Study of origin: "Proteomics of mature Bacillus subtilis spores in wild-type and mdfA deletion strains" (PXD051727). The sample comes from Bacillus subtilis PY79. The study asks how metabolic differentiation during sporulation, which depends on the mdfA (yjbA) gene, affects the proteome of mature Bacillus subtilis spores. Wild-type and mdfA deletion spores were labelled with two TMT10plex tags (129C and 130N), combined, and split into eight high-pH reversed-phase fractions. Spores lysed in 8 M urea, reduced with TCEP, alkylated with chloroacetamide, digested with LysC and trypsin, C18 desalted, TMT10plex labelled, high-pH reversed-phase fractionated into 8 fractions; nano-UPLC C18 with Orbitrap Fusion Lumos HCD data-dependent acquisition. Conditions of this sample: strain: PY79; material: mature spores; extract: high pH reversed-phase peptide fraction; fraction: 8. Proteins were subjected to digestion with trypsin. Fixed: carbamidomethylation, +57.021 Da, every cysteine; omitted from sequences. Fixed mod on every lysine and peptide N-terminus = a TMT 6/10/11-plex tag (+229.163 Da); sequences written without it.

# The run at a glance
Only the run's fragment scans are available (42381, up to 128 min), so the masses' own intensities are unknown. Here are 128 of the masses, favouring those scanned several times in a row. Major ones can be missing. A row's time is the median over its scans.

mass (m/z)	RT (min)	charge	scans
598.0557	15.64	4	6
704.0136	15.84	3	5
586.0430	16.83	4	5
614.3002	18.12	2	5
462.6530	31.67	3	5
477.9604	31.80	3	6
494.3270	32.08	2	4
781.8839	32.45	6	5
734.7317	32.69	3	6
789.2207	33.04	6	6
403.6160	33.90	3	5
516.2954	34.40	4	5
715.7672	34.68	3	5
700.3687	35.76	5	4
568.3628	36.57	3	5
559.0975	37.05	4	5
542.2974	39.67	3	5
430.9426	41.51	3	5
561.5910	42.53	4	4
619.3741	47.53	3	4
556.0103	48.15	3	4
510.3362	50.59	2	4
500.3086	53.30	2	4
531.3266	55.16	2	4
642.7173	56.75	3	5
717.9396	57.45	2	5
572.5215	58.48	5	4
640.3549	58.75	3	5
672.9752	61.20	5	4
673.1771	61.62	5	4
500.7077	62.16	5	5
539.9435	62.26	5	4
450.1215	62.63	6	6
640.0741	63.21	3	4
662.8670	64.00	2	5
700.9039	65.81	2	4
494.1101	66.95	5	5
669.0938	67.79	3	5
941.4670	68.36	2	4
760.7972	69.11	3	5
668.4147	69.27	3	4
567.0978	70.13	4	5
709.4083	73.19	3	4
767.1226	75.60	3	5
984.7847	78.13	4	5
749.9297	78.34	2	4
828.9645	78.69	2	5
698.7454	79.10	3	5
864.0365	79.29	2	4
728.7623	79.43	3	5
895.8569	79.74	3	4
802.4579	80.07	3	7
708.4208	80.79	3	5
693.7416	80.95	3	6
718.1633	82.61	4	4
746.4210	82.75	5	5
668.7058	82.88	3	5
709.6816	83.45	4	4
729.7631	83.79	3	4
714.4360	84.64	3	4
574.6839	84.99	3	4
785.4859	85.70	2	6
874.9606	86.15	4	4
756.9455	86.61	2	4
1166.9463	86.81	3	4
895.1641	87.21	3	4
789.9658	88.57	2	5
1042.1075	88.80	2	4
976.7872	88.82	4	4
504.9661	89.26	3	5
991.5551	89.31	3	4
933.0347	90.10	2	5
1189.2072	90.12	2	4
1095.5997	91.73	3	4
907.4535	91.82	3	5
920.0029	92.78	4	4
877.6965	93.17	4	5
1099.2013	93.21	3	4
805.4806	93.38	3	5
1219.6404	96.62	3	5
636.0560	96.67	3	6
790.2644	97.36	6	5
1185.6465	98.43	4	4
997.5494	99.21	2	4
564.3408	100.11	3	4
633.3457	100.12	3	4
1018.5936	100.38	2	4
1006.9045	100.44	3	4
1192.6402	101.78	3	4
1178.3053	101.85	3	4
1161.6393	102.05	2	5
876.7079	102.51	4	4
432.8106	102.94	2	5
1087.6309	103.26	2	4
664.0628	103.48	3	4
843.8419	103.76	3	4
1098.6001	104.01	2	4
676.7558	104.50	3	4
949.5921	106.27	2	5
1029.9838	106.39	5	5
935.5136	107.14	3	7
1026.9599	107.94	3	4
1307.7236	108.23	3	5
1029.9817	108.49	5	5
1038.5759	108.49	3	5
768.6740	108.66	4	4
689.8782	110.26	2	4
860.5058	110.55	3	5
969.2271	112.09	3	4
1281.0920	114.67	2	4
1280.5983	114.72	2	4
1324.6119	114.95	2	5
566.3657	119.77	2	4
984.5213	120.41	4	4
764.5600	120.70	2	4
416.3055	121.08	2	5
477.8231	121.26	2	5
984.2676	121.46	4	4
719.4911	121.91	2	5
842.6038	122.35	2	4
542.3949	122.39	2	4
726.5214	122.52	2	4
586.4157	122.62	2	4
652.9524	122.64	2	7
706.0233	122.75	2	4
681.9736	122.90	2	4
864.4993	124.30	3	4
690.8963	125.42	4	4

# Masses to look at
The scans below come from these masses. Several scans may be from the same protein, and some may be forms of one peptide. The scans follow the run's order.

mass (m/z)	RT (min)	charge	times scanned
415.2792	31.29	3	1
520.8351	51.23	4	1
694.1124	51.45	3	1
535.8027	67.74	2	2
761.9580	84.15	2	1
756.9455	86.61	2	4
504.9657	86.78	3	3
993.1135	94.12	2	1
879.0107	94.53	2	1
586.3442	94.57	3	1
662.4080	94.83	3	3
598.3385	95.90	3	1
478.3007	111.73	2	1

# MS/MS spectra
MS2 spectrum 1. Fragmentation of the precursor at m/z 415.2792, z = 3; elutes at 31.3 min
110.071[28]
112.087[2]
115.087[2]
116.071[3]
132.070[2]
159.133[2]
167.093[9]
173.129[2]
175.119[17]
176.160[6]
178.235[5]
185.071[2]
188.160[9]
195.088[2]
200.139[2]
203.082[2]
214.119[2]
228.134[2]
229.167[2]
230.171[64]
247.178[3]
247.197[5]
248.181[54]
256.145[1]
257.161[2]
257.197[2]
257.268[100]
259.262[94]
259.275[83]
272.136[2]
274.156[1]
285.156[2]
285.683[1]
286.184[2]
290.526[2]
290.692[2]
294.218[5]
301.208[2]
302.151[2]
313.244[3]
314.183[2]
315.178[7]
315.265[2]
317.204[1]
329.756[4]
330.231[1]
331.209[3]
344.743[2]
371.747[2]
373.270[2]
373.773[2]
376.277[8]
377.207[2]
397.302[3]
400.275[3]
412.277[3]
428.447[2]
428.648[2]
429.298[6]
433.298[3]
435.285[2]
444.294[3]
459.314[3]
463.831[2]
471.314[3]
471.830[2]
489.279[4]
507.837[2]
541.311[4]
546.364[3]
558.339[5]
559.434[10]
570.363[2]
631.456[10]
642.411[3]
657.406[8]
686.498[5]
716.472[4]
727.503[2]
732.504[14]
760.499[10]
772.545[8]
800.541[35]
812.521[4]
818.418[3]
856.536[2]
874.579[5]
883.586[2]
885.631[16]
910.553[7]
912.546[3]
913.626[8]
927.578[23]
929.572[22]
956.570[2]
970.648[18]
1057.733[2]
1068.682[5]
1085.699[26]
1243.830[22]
Assigned peaks: 175.119 [y1 +R], 331.209 [y3 +GV], 444.294 [y4 +L], 558.339 [y5 +N], 657.406 [y6 +V], 294.218 [b1++ +K], 686.498 [b2 +V], 800.541 [b3 +N], 913.626 [b4 +L], 970.648 [b5 +G], 257.161 [y2-NH3], 314.183 [y3-NH3], 541.311 [y5-NH3], 559.434 [a1], 772.545 [a3], 885.631 [a4], 1243.830 [precursor], 112.087 [immonium R-NH3], 230.171 [intact tag]
Peptide matches:
  KVNLGVR, high, 90%

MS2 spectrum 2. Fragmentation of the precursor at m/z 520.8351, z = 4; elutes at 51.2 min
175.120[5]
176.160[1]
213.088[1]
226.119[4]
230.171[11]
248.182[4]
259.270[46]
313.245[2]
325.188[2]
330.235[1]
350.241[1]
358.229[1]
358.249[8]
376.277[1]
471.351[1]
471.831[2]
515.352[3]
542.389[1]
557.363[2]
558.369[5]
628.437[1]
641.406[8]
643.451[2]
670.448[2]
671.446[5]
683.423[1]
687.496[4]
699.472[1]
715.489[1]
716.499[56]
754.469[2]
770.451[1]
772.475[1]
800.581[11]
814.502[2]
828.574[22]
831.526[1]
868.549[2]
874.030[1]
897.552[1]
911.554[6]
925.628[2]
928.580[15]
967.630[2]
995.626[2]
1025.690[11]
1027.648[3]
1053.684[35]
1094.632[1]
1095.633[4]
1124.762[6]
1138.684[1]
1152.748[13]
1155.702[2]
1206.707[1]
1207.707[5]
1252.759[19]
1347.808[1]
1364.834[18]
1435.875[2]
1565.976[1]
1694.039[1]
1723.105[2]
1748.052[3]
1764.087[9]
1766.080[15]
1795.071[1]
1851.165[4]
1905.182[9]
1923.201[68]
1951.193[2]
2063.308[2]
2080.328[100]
Assigned peaks: 175.120 [y1 +R], 716.499 [y4 +ALK], 831.526 [y5 +D], 928.580 [y6 +P], 1027.648 [y7 +V], 1155.702 [y8 +Q], 1252.759 [y9 +P], 683.423 [y10++ +L], 1723.105 [y11 +K], 358.229 [b1 +Q], 715.489 [b2 +K], 358.249 [b2++], 828.574 [b3 +L], 925.628 [b4 +P], 1053.684 [b5 +Q], 1152.748 [b6 +V], 1364.834 [b8 +PD], 1435.875 [b9 +A], 515.352 [y2-NH3], 628.437 [y3-NH3], 699.472 [y4-NH3], 350.241 [y4-NH3++], 814.502 [y5-NH3], 911.554 [y6-NH3], 1138.684 [y8-NH3], 1347.808 [b8-NH3], 330.235 [a1], 687.496 [a2], 800.581 [a3], 1025.690 [a5], 1124.762 [a6], 2080.328 [precursor], 213.088 [internal PD], 226.119 [internal PQ], 325.188 [internal PQV], 471.351 [internal KL], 542.389 [internal ALK], 754.469 [internal PDALK], 230.171 [intact tag]
Peptide matches:
  QKLPQVPDALKR, very high, 99%

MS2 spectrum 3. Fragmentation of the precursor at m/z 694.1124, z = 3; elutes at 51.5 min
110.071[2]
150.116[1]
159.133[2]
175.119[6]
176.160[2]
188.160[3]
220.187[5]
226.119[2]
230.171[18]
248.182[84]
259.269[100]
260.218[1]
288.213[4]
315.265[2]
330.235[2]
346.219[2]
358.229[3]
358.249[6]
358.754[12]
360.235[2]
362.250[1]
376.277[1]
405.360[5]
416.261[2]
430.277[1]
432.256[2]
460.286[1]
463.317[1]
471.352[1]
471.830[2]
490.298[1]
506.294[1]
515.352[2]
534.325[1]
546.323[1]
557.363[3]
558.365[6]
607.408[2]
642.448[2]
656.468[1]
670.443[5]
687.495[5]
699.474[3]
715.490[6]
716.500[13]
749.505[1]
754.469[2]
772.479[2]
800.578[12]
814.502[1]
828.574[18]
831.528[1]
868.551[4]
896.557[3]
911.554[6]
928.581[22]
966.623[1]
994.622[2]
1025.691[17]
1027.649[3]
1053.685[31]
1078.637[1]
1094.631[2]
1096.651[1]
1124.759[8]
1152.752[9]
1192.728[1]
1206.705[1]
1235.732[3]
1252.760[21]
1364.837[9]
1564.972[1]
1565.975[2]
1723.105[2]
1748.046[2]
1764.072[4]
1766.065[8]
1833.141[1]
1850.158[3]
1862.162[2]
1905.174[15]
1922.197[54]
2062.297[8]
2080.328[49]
Same neutral mass as scan 2, in a different charge state and at about the same time. The peaks in common include scan 2's b8, y1, y4, y5, y6, y7, y9 and y11.
Assigned peaks: 175.119 [y1 +R], 716.500 [y4 +ALK], 358.754 [y4++], 831.528 [y5 +D], 928.581 [y6 +P], 1027.649 [y7 +V], 1252.760 [y9 +PQ], 1723.105 [y11 +KL], 358.229 [b1 +Q], 715.490 [b2 +K], 358.249 [b2++], 828.574 [b3 +L], 463.317 [b4++ +P], 1053.685 [b5 +Q], 1152.752 [b6 +V], 1364.837 [b8 +PD], 515.352 [y2-NH3], 699.474 [y4-NH3], 814.502 [y5-NH3], 911.554 [y6-NH3], 1235.732 [y9-NH3], 330.235 [a1], 687.495 [a2], 800.578 [a3], 1025.691 [a5], 1124.759 [a6], 2080.328 [precursor], 754.469 [internal PDALK], 230.171 [intact tag]
Peptide matches:
  QKLPQVPDALKR, very high, 99%

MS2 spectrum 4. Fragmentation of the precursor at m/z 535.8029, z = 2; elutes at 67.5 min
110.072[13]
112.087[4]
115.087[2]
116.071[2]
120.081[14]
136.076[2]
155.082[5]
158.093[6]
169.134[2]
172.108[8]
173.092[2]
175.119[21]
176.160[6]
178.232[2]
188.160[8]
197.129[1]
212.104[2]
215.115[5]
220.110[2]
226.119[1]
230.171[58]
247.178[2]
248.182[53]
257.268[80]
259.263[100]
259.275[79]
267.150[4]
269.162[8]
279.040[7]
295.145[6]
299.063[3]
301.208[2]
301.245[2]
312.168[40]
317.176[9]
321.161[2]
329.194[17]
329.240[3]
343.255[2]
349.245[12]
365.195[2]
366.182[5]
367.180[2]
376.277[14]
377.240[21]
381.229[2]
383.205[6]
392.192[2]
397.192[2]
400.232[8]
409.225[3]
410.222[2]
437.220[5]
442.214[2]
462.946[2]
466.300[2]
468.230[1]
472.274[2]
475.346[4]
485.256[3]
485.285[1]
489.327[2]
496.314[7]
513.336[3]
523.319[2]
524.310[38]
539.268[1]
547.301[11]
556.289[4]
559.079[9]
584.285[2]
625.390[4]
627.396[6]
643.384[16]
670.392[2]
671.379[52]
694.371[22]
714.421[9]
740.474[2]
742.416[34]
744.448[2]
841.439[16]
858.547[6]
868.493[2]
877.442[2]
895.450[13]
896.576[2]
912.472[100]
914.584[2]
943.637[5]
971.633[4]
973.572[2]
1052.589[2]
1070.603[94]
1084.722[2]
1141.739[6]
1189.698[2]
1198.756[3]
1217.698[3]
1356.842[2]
Assigned peaks: 175.119 [y1 +R], 329.194 [y3 +PG], 400.232 [y4 +A], 547.301 [y5 +F], 694.371 [y6 +F], 377.240 [b1 +F], 524.310 [b2 +F], 671.379 [b3 +F], 742.416 [b4 +A], 158.093 [y1-NH3], 215.115 [y2-NH3], 312.168 [y3-NH3], 383.205 [y4-NH3], 349.245 [a1], 496.314 [a2], 643.384 [a3], 714.421 [a4], 1070.603 [precursor], 226.119 [internal APG], 366.182 [internal FFA], 112.087 [immonium R-NH3], 120.081 [immonium F], 230.171 [intact tag]
Peptide matches:
  FFFAPGR, very high, 99%

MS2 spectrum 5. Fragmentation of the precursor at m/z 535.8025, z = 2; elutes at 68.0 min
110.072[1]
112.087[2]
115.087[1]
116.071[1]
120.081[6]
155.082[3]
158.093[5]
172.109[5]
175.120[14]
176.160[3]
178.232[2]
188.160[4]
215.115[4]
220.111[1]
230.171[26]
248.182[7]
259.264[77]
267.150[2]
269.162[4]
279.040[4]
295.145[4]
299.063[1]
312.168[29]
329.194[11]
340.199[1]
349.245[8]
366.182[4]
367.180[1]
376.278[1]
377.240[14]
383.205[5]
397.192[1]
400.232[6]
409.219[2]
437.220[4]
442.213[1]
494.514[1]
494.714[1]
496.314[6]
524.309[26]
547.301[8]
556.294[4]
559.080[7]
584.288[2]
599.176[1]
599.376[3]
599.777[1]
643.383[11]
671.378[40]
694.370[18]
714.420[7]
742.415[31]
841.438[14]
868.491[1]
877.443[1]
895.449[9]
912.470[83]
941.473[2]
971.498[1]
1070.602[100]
The same precursor as scan 4. Recurring here: that scan's b2, b3, b4, y1, y3, y4, y5 and y6.
Assigned peaks: 175.120 [y1 +R], 329.194 [y3 +PG], 400.232 [y4 +A], 547.301 [y5 +F], 694.370 [y6 +F], 377.240 [b1 +F], 524.309 [b2 +F], 671.378 [b3 +F], 742.415 [b4 +A], 158.093 [y1-NH3], 215.115 [y2-NH3], 312.168 [y3-NH3], 383.205 [y4-NH3], 349.245 [a1], 496.314 [a2], 643.383 [a3], 714.420 [a4], 1070.602 [precursor], 366.182 [internal FFA], 112.087 [immonium R-NH3], 120.081 [immonium F], 230.171 [intact tag]
Peptide matches:
  FFFAPGR, very high, 99%

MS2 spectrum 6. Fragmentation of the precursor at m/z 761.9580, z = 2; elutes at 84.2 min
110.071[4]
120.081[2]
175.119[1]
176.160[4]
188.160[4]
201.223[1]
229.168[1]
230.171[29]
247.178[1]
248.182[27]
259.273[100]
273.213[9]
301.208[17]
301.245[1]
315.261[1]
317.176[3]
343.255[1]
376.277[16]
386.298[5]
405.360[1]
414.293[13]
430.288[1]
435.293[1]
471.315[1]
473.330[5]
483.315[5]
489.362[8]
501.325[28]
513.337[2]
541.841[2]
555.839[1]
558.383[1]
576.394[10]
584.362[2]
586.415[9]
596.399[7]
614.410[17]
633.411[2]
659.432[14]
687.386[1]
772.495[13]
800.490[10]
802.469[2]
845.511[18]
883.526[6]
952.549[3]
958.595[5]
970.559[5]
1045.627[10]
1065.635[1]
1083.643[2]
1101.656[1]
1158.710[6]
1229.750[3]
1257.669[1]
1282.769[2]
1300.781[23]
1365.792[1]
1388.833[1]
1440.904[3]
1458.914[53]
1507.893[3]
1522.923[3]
Assigned peaks: 376.277 [y1 +K], 489.362 [y2 +L], 576.394 [y3 +S], 301.208 [b1 +A], 414.293 [b2 +L], 501.325 [b3 +S], 614.410 [b4 +I], 800.490 [b5 +W], 558.383 [y3-H2O], 659.432 [y4-CH4SO], 845.511 [y5-CH4SO], 958.595 [y6-CH4SO], 1045.627 [y7-CH4SO], 1158.710 [y8-CH4SO], 483.315 [b3-H2O], 596.399 [b4-H2O], 883.526 [b6-CH4SO], 970.559 [b7-CH4SO], 1083.643 [b8-CH4SO], 273.213 [a1], 386.298 [a2], 473.330 [a3], 586.415 [a4], 772.495 [a5], 230.171 [intact tag]
Peptide matches:
  ALSIWM[Oxidation]SLK, very high, 99%

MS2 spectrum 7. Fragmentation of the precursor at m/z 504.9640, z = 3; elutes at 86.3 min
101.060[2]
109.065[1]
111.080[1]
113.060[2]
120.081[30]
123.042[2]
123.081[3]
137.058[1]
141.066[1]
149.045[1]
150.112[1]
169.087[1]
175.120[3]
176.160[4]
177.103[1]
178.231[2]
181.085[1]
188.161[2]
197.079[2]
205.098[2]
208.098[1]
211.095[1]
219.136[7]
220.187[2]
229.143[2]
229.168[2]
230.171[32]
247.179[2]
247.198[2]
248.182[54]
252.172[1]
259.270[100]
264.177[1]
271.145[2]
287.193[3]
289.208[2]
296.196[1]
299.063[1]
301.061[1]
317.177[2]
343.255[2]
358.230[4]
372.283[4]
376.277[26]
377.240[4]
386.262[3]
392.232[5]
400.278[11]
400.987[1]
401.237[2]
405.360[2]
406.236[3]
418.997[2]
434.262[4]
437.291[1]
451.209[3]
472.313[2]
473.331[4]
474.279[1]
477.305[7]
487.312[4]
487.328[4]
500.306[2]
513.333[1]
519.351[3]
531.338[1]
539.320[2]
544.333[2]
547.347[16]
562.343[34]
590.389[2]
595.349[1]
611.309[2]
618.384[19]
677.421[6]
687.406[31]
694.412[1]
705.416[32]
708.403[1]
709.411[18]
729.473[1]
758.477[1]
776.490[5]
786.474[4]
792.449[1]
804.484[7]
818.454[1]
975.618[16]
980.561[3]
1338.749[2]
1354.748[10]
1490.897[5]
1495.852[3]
Assigned peaks: 376.277 [y1 +K], 562.343 [y3 +GE], 709.411 [y4 +F], 287.193 [b1 +G], 400.278 [b2 +I], 547.347 [b3 +F], 618.384 [b4 +A], 705.416 [b5 +S], 804.484 [b6 +V], 487.312 [y2-H2O], 544.333 [y3-H2O], 687.406 [b5-H2O], 786.474 [b6-H2O], 372.283 [a2], 519.351 [a3], 590.389 [a4], 677.421 [a5], 776.490 [a6], 120.081 [immonium F], 230.171 [intact tag]
Peptide matches:
  GIFASVFGEK, very high, 99%

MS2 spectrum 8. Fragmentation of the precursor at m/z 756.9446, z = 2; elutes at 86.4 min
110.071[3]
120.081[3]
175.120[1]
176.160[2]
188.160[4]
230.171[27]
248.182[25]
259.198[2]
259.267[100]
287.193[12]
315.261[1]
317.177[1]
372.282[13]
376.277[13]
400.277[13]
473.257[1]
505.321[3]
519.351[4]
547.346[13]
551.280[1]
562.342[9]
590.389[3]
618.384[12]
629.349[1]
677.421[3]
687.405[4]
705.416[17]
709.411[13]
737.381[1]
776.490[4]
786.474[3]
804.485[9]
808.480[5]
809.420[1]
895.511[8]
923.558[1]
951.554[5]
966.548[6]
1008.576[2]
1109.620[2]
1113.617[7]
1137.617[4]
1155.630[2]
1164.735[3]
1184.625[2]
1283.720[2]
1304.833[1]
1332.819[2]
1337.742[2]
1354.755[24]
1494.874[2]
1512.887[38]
Same neutral mass as scan 7, at another charge and at about the same time. Shared peaks include that scan's b2, b3, b4, b5, b6, y1, y3 and y4.
Assigned peaks: 376.277 [y1 +K], 505.321 [y2 +E], 562.342 [y3 +G], 709.411 [y4 +F], 808.480 [y5 +V], 895.511 [y6 +S], 966.548 [y7 +A], 1113.617 [y8 +F], 287.193 [b1 +G], 400.277 [b2 +I], 547.346 [b3 +F], 618.384 [b4 +A], 705.416 [b5 +S], 804.485 [b6 +V], 951.554 [b7 +F], 1008.576 [b8 +G], 1137.617 [b9 +E], 687.405 [b5-H2O], 786.474 [b6-H2O], 259.198 [a1], 372.282 [a2], 519.351 [a3], 590.389 [a4], 677.421 [a5], 776.490 [a6], 923.558 [a7], 1109.620 [a9], 1512.887 [precursor], 120.081 [immonium F], 230.171 [intact tag]
Peptide matches:
  GIFASVFGEK, very high, 99%

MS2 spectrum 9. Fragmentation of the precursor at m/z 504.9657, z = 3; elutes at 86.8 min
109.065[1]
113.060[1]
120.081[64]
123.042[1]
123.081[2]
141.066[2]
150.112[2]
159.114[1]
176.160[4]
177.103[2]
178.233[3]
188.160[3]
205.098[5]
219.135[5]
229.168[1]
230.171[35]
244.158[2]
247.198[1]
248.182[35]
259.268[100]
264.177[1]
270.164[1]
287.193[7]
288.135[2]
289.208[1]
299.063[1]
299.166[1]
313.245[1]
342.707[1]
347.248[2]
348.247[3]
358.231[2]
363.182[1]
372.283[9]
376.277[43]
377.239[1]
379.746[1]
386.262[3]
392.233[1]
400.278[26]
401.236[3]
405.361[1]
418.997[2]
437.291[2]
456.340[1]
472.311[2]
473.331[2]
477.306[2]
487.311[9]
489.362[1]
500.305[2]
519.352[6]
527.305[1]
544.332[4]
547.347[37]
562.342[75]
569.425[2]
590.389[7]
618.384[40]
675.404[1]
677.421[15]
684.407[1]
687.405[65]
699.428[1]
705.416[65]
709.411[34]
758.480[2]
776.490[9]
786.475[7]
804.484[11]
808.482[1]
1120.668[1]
Same neutral mass as scan 8, in a different charge state and at about the same time. Shared peaks include that scan's b3, b4, b5, b6, y1, y3, y4 and y5.
Assigned peaks: 376.277 [y1 +K], 562.342 [y3 +GE], 709.411 [y4 +F], 808.482 [y5 +V], 287.193 [b1 +G], 400.278 [b2 +I], 547.347 [b3 +F], 618.384 [b4 +A], 705.416 [b5 +S], 804.484 [b6 +V], 487.311 [y2-H2O], 244.158 [y2-H2O++], 544.332 [y3-H2O], 687.405 [b5-H2O], 786.475 [b6-H2O], 372.283 [a2], 519.352 [a3], 590.389 [a4], 677.421 [a5], 776.490 [a6], 177.103 [internal FG-CO], 205.098 [internal FG], 120.081 [immonium F], 230.171 [intact tag]
Peptide matches:
  GIFASVFGEK, very high, 99%

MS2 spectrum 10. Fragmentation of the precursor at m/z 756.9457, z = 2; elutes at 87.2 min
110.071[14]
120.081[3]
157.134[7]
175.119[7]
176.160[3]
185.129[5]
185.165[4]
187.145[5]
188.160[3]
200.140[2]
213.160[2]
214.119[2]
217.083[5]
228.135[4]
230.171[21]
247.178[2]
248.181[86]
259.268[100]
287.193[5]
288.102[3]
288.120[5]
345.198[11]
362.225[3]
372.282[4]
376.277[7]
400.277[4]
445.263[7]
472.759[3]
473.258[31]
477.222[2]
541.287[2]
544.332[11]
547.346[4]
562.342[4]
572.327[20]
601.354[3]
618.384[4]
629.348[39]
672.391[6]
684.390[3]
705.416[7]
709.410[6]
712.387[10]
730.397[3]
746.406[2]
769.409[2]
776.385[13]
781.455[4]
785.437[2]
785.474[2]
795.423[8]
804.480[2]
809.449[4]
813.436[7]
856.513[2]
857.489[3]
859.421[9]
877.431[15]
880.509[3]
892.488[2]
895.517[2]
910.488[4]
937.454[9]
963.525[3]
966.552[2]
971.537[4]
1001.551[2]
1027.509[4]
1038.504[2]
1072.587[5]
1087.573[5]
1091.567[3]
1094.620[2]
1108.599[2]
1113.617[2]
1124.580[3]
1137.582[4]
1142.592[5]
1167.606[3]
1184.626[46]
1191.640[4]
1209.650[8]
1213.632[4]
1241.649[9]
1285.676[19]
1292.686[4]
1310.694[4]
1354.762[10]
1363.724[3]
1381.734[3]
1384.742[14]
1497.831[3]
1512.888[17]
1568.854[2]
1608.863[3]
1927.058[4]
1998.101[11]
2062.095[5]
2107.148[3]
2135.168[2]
The same neutral mass as scan 9, at another charge and at about the same time. The peaks in common include that scan's b2, b3, b4, b5, b6, y1, y3 and y4.
Assigned peaks: 376.277 [y1 +K], 562.342 [y3 +GE], 709.410 [y4 +F], 895.517 [y6 +SV], 966.552 [y7 +A], 1113.617 [y8 +F], 287.193 [b1 +G], 400.277 [b2 +I], 547.346 [b3 +F], 618.384 [b4 +A], 705.416 [b5 +S], 804.480 [b6 +V], 544.332 [y3-H2O], 372.282 [a2], 1512.888 [precursor], 120.081 [immonium F], 230.171 [intact tag]
Peptide matches:
  GIFASVFGEK, high, 90%

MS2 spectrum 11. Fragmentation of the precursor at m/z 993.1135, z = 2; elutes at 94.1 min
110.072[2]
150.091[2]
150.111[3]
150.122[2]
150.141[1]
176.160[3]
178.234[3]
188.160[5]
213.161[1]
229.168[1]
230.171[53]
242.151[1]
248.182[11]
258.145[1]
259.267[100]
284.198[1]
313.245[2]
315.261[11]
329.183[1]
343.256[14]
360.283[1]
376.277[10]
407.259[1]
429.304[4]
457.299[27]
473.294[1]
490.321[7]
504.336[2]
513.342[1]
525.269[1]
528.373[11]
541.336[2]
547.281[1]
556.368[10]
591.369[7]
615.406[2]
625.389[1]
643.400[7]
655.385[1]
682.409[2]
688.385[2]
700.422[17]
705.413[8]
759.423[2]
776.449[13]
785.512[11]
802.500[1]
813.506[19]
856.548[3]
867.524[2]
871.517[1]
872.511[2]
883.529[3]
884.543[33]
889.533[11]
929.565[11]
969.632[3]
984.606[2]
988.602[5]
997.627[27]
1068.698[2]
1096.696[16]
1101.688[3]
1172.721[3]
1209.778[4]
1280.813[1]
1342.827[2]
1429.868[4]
Assigned peaks: 376.277 [y1 +K], 490.321 [y2 +N], 591.369 [y3 +T], 705.413 [y4 +N], 776.449 [y5 +A], 889.533 [y6 +I], 988.602 [y7 +V], 1101.688 [y8 +L], 1172.721 [y9 +A], 1342.827 [y11 +GL], 1429.868 [y12 +S], 343.256 [b1 +L], 457.299 [b2 +N], 556.368 [b3 +V], 643.400 [b4 +S], 700.422 [b5 +G], 813.506 [b6 +L], 884.543 [b7 +A], 997.627 [b8 +L], 1096.696 [b9 +V], 1209.778 [b10 +I], 1280.813 [b11 +A], 473.294 [y2-NH3], 688.385 [y4-NH3], 759.423 [y5-NH3], 871.517 [y6-H2O], 872.511 [y6-NH3], 625.389 [b4-H2O], 682.409 [b5-H2O], 867.524 [b7-NH3], 315.261 [a1], 429.304 [a2], 528.373 [a3], 615.406 [a4], 785.512 [a6], 856.548 [a7], 969.632 [a8], 1068.698 [a9], 984.606 [precursor-NH3++], 213.161 [internal LV], 242.151 [internal GLA], 258.145 [internal SGL], 284.198 [internal ALV], 329.183 [internal SGLA], 230.171 [intact tag]
Peptide matches:
  LNVSGLALVIANTNK, very high, 99%

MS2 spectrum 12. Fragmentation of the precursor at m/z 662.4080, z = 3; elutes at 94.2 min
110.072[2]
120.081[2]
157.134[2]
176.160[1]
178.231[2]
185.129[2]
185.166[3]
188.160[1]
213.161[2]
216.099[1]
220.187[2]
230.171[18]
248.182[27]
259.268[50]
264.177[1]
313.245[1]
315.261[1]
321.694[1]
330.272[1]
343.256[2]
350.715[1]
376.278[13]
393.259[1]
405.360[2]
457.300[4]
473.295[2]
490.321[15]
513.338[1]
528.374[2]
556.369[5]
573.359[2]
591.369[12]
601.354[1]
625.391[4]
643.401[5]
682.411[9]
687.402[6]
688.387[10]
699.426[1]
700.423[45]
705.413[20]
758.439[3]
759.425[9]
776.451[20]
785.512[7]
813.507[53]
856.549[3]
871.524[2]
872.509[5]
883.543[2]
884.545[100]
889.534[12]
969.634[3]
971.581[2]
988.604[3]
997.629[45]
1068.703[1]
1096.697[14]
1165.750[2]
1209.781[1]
The same neutral mass as scan 11, at another charge and at about the same time. Shared peaks include scan 11's b10, y1, y2, y3, y4, y5, y6 and y7.
Assigned peaks: 376.278 [y1 +K], 490.321 [y2 +N], 591.369 [y3 +T], 705.413 [y4 +N], 776.451 [y5 +A], 889.534 [y6 +I], 988.604 [y7 +V], 343.256 [b1 +L], 457.300 [b2 +N], 556.369 [b3 +V], 643.401 [b4 +S], 700.423 [b5 +G], 813.507 [b6 +L], 884.545 [b7 +A], 997.629 [b8 +L], 1096.697 [b9 +V], 1209.781 [b10 +I], 473.295 [y2-NH3], 573.359 [y3-H2O], 687.402 [y4-H2O], 688.387 [y4-NH3], 758.439 [y5-H2O], 759.425 [y5-NH3], 871.524 [y6-H2O], 872.509 [y6-NH3], 971.581 [y7-NH3], 625.391 [b4-H2O], 682.411 [b5-H2O], 315.261 [a1], 528.374 [a3], 785.512 [a6], 856.549 [a7], 969.634 [a8], 1068.703 [a9], 157.134 [internal LA-CO], 185.129 [internal LA], 185.166 [internal LV-CO], 213.161 [internal LV], 216.099 [internal NT], 230.171 [intact tag]
Peptide matches:
  LNVSGLALVIANTNK, very high, 99%

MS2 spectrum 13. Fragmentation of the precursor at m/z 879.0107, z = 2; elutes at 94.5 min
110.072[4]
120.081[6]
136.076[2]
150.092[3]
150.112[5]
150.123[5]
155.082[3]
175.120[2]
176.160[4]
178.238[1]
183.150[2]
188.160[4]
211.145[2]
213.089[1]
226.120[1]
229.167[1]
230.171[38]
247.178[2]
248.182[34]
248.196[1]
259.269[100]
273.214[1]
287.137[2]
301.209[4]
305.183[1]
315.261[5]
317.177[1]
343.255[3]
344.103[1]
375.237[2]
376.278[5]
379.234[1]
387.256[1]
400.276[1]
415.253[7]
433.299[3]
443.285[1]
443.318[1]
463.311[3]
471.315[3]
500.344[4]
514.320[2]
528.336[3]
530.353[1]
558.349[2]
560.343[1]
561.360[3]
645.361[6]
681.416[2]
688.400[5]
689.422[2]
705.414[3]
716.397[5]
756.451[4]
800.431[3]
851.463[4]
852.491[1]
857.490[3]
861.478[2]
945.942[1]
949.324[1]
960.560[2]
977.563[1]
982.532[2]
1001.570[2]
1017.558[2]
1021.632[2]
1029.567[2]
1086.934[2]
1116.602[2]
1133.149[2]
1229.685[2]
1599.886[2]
Assigned peaks: 376.278 [y1 +K], 433.299 [y2 +G], 561.360 [y3 +Q], 343.255 [b1 +I], 471.315 [b2 +Q], 558.349 [b3 +S], 705.414 [b4 +F], 852.491 [b5 +F], 688.400 [b4-NH3], 315.261 [a1], 443.318 [a2], 530.353 [a3], 120.081 [immonium F], 230.171 [intact tag]
Peptide matches:
  IQSFFETLQGK as its M+1 isotope, moderate, 80%

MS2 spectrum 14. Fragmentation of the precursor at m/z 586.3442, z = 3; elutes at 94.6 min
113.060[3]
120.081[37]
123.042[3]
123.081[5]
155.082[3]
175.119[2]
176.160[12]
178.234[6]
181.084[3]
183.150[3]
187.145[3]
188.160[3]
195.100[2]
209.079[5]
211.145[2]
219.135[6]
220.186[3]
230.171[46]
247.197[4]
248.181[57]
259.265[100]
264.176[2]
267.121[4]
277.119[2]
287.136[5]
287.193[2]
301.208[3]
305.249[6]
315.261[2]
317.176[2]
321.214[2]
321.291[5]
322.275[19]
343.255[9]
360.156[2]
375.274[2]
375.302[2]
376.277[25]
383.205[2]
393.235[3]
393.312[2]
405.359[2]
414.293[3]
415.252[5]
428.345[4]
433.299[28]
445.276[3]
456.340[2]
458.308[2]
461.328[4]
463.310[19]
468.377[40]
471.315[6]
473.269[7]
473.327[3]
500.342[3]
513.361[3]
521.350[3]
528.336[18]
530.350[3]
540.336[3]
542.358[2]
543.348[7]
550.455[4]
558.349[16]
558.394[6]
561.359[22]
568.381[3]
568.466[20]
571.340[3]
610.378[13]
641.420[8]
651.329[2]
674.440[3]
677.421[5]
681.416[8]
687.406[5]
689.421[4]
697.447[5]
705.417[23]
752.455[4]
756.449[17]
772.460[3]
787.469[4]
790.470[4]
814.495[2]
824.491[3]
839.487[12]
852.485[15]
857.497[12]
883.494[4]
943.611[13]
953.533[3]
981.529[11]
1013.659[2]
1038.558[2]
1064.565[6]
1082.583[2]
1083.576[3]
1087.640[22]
Assigned peaks: 376.277 [y1 +K], 433.299 [y2 +G], 561.359 [y3 +Q], 674.440 [y4 +L], 343.255 [b1 +I], 471.315 [b2 +Q], 558.349 [b3 +S], 705.417 [b4 +F], 852.485 [b5 +F], 981.529 [b6 +E], 1082.583 [b7 +T], 543.348 [y3-H2O], 540.336 [b3-H2O], 687.406 [b4-H2O], 1064.565 [b7-H2O], 315.261 [a1], 530.350 [a3], 677.421 [a4], 824.491 [a5], 953.533 [a6], 120.081 [immonium F], 230.171 [intact tag]
Peptide matches:
  IQSFFETLQGK as its M+1 isotope, very high, 99%

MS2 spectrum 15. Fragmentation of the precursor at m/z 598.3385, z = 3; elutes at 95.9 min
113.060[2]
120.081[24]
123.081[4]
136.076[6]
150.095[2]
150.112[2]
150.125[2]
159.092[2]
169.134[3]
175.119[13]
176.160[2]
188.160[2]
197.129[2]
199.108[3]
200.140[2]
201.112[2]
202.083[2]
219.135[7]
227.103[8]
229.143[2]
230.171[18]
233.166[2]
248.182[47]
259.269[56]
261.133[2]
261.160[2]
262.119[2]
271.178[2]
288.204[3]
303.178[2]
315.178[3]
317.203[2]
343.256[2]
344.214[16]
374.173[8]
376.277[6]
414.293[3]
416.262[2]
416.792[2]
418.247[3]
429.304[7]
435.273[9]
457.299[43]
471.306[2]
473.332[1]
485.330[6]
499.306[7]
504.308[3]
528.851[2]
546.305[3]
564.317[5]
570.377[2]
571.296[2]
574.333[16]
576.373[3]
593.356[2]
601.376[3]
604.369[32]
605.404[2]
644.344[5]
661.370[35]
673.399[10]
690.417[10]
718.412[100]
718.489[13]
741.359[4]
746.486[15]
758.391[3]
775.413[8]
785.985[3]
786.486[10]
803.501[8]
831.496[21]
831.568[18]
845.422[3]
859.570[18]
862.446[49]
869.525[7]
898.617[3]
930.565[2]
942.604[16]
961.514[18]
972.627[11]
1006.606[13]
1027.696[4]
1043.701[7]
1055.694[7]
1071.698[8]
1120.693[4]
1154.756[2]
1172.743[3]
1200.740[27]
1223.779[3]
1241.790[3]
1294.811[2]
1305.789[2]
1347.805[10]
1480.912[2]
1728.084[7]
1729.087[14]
Assigned peaks: 175.119 [y1 +R], 288.204 [y2 +L], 435.273 [y3 +F], 564.317 [y4 +E], 661.370 [y5 +P], 775.413 [y6 +N], 862.446 [y7 +S], 961.514 [y8 +V], 344.214 [b1 +N], 457.299 [b2 +L], 604.369 [b3 +F], 718.412 [b4 +N], 831.496 [b5 +I], 930.565 [b6 +V], 271.178 [y2-NH3], 418.247 [y3-NH3], 546.305 [y4-H2O], 644.344 [y5-NH3], 758.391 [y6-NH3], 845.422 [y7-NH3], 429.304 [a2], 576.373 [a3], 690.417 [a4], 803.501 [a5], 199.108 [internal PE-CO], 202.083 [internal SN], 227.103 [internal PE], 233.166 [internal LF-CO], 261.160 [internal LF], 262.119 [internal FN], 374.173 [internal PEF], 120.081 [immonium F], 230.171 [intact tag]
Peptide matches:
  NLFNIVSNPEFLR as its M+1 isotope, very high, 99%

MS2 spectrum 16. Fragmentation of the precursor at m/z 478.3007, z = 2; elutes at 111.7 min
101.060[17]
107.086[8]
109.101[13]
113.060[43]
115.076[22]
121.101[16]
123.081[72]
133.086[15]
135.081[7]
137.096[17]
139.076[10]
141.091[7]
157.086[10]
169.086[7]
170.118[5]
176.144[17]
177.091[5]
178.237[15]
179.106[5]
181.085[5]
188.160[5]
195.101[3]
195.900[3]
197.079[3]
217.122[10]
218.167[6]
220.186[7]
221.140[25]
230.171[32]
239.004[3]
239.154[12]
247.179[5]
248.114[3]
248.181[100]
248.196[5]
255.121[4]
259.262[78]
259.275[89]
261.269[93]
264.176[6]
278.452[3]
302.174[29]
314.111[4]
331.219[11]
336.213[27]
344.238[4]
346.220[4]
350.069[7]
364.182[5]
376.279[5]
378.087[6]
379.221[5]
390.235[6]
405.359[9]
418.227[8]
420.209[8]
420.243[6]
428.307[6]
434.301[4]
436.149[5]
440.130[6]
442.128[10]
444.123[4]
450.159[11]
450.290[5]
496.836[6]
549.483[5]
Assigned peaks: none made
Peptide matches: unidentified

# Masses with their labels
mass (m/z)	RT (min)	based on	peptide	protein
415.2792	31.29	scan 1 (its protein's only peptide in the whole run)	KVNLGVR	pyrP (rests on one peptide)
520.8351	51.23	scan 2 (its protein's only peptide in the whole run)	QKLPQVPDALKR	yfhD (rests on one peptide)
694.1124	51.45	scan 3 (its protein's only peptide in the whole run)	QKLPQVPDALKR	yfhD (rests on one peptide)
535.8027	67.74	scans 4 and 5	FFFAPGR	galK
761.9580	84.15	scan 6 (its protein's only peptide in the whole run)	ALSIWM[Oxidation]SLK	gudB (rests on one peptide)
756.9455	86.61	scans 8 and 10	GIFASVFGEK	galK
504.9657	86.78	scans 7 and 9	GIFASVFGEK	galK
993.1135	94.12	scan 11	LNVSGLALVIANTNK	galK
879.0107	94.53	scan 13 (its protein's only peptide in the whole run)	IQSFFETLQGK as its M+1 isotope (uncertain)	ytcA, if the peptide is right (rests on one peptide)
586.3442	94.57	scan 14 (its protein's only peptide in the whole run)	IQSFFETLQGK as its M+1 isotope	ytcA (rests on one peptide)
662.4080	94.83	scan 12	LNVSGLALVIANTNK	galK
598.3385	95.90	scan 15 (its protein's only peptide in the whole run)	NLFNIVSNPEFLR as its M+1 isotope	ytcA (rests on one peptide)
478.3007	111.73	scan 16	not assigned	-

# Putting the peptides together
- Scans 4, 5, 7, 8, 9, 10, 11 and 12: 3 peptides of Galactokinase (galK, P39574). These scans cover residues 7-16, 21-27 and 201-215 of its 390 residues.
- Scans 14 and 15: 2 peptides of Putative UDP-glucose 6-dehydrogenase YtcA (ytcA, O34862). These scans cover residues 139-151 and 299-309 of its 428 residues. Scan 13 may belong here too.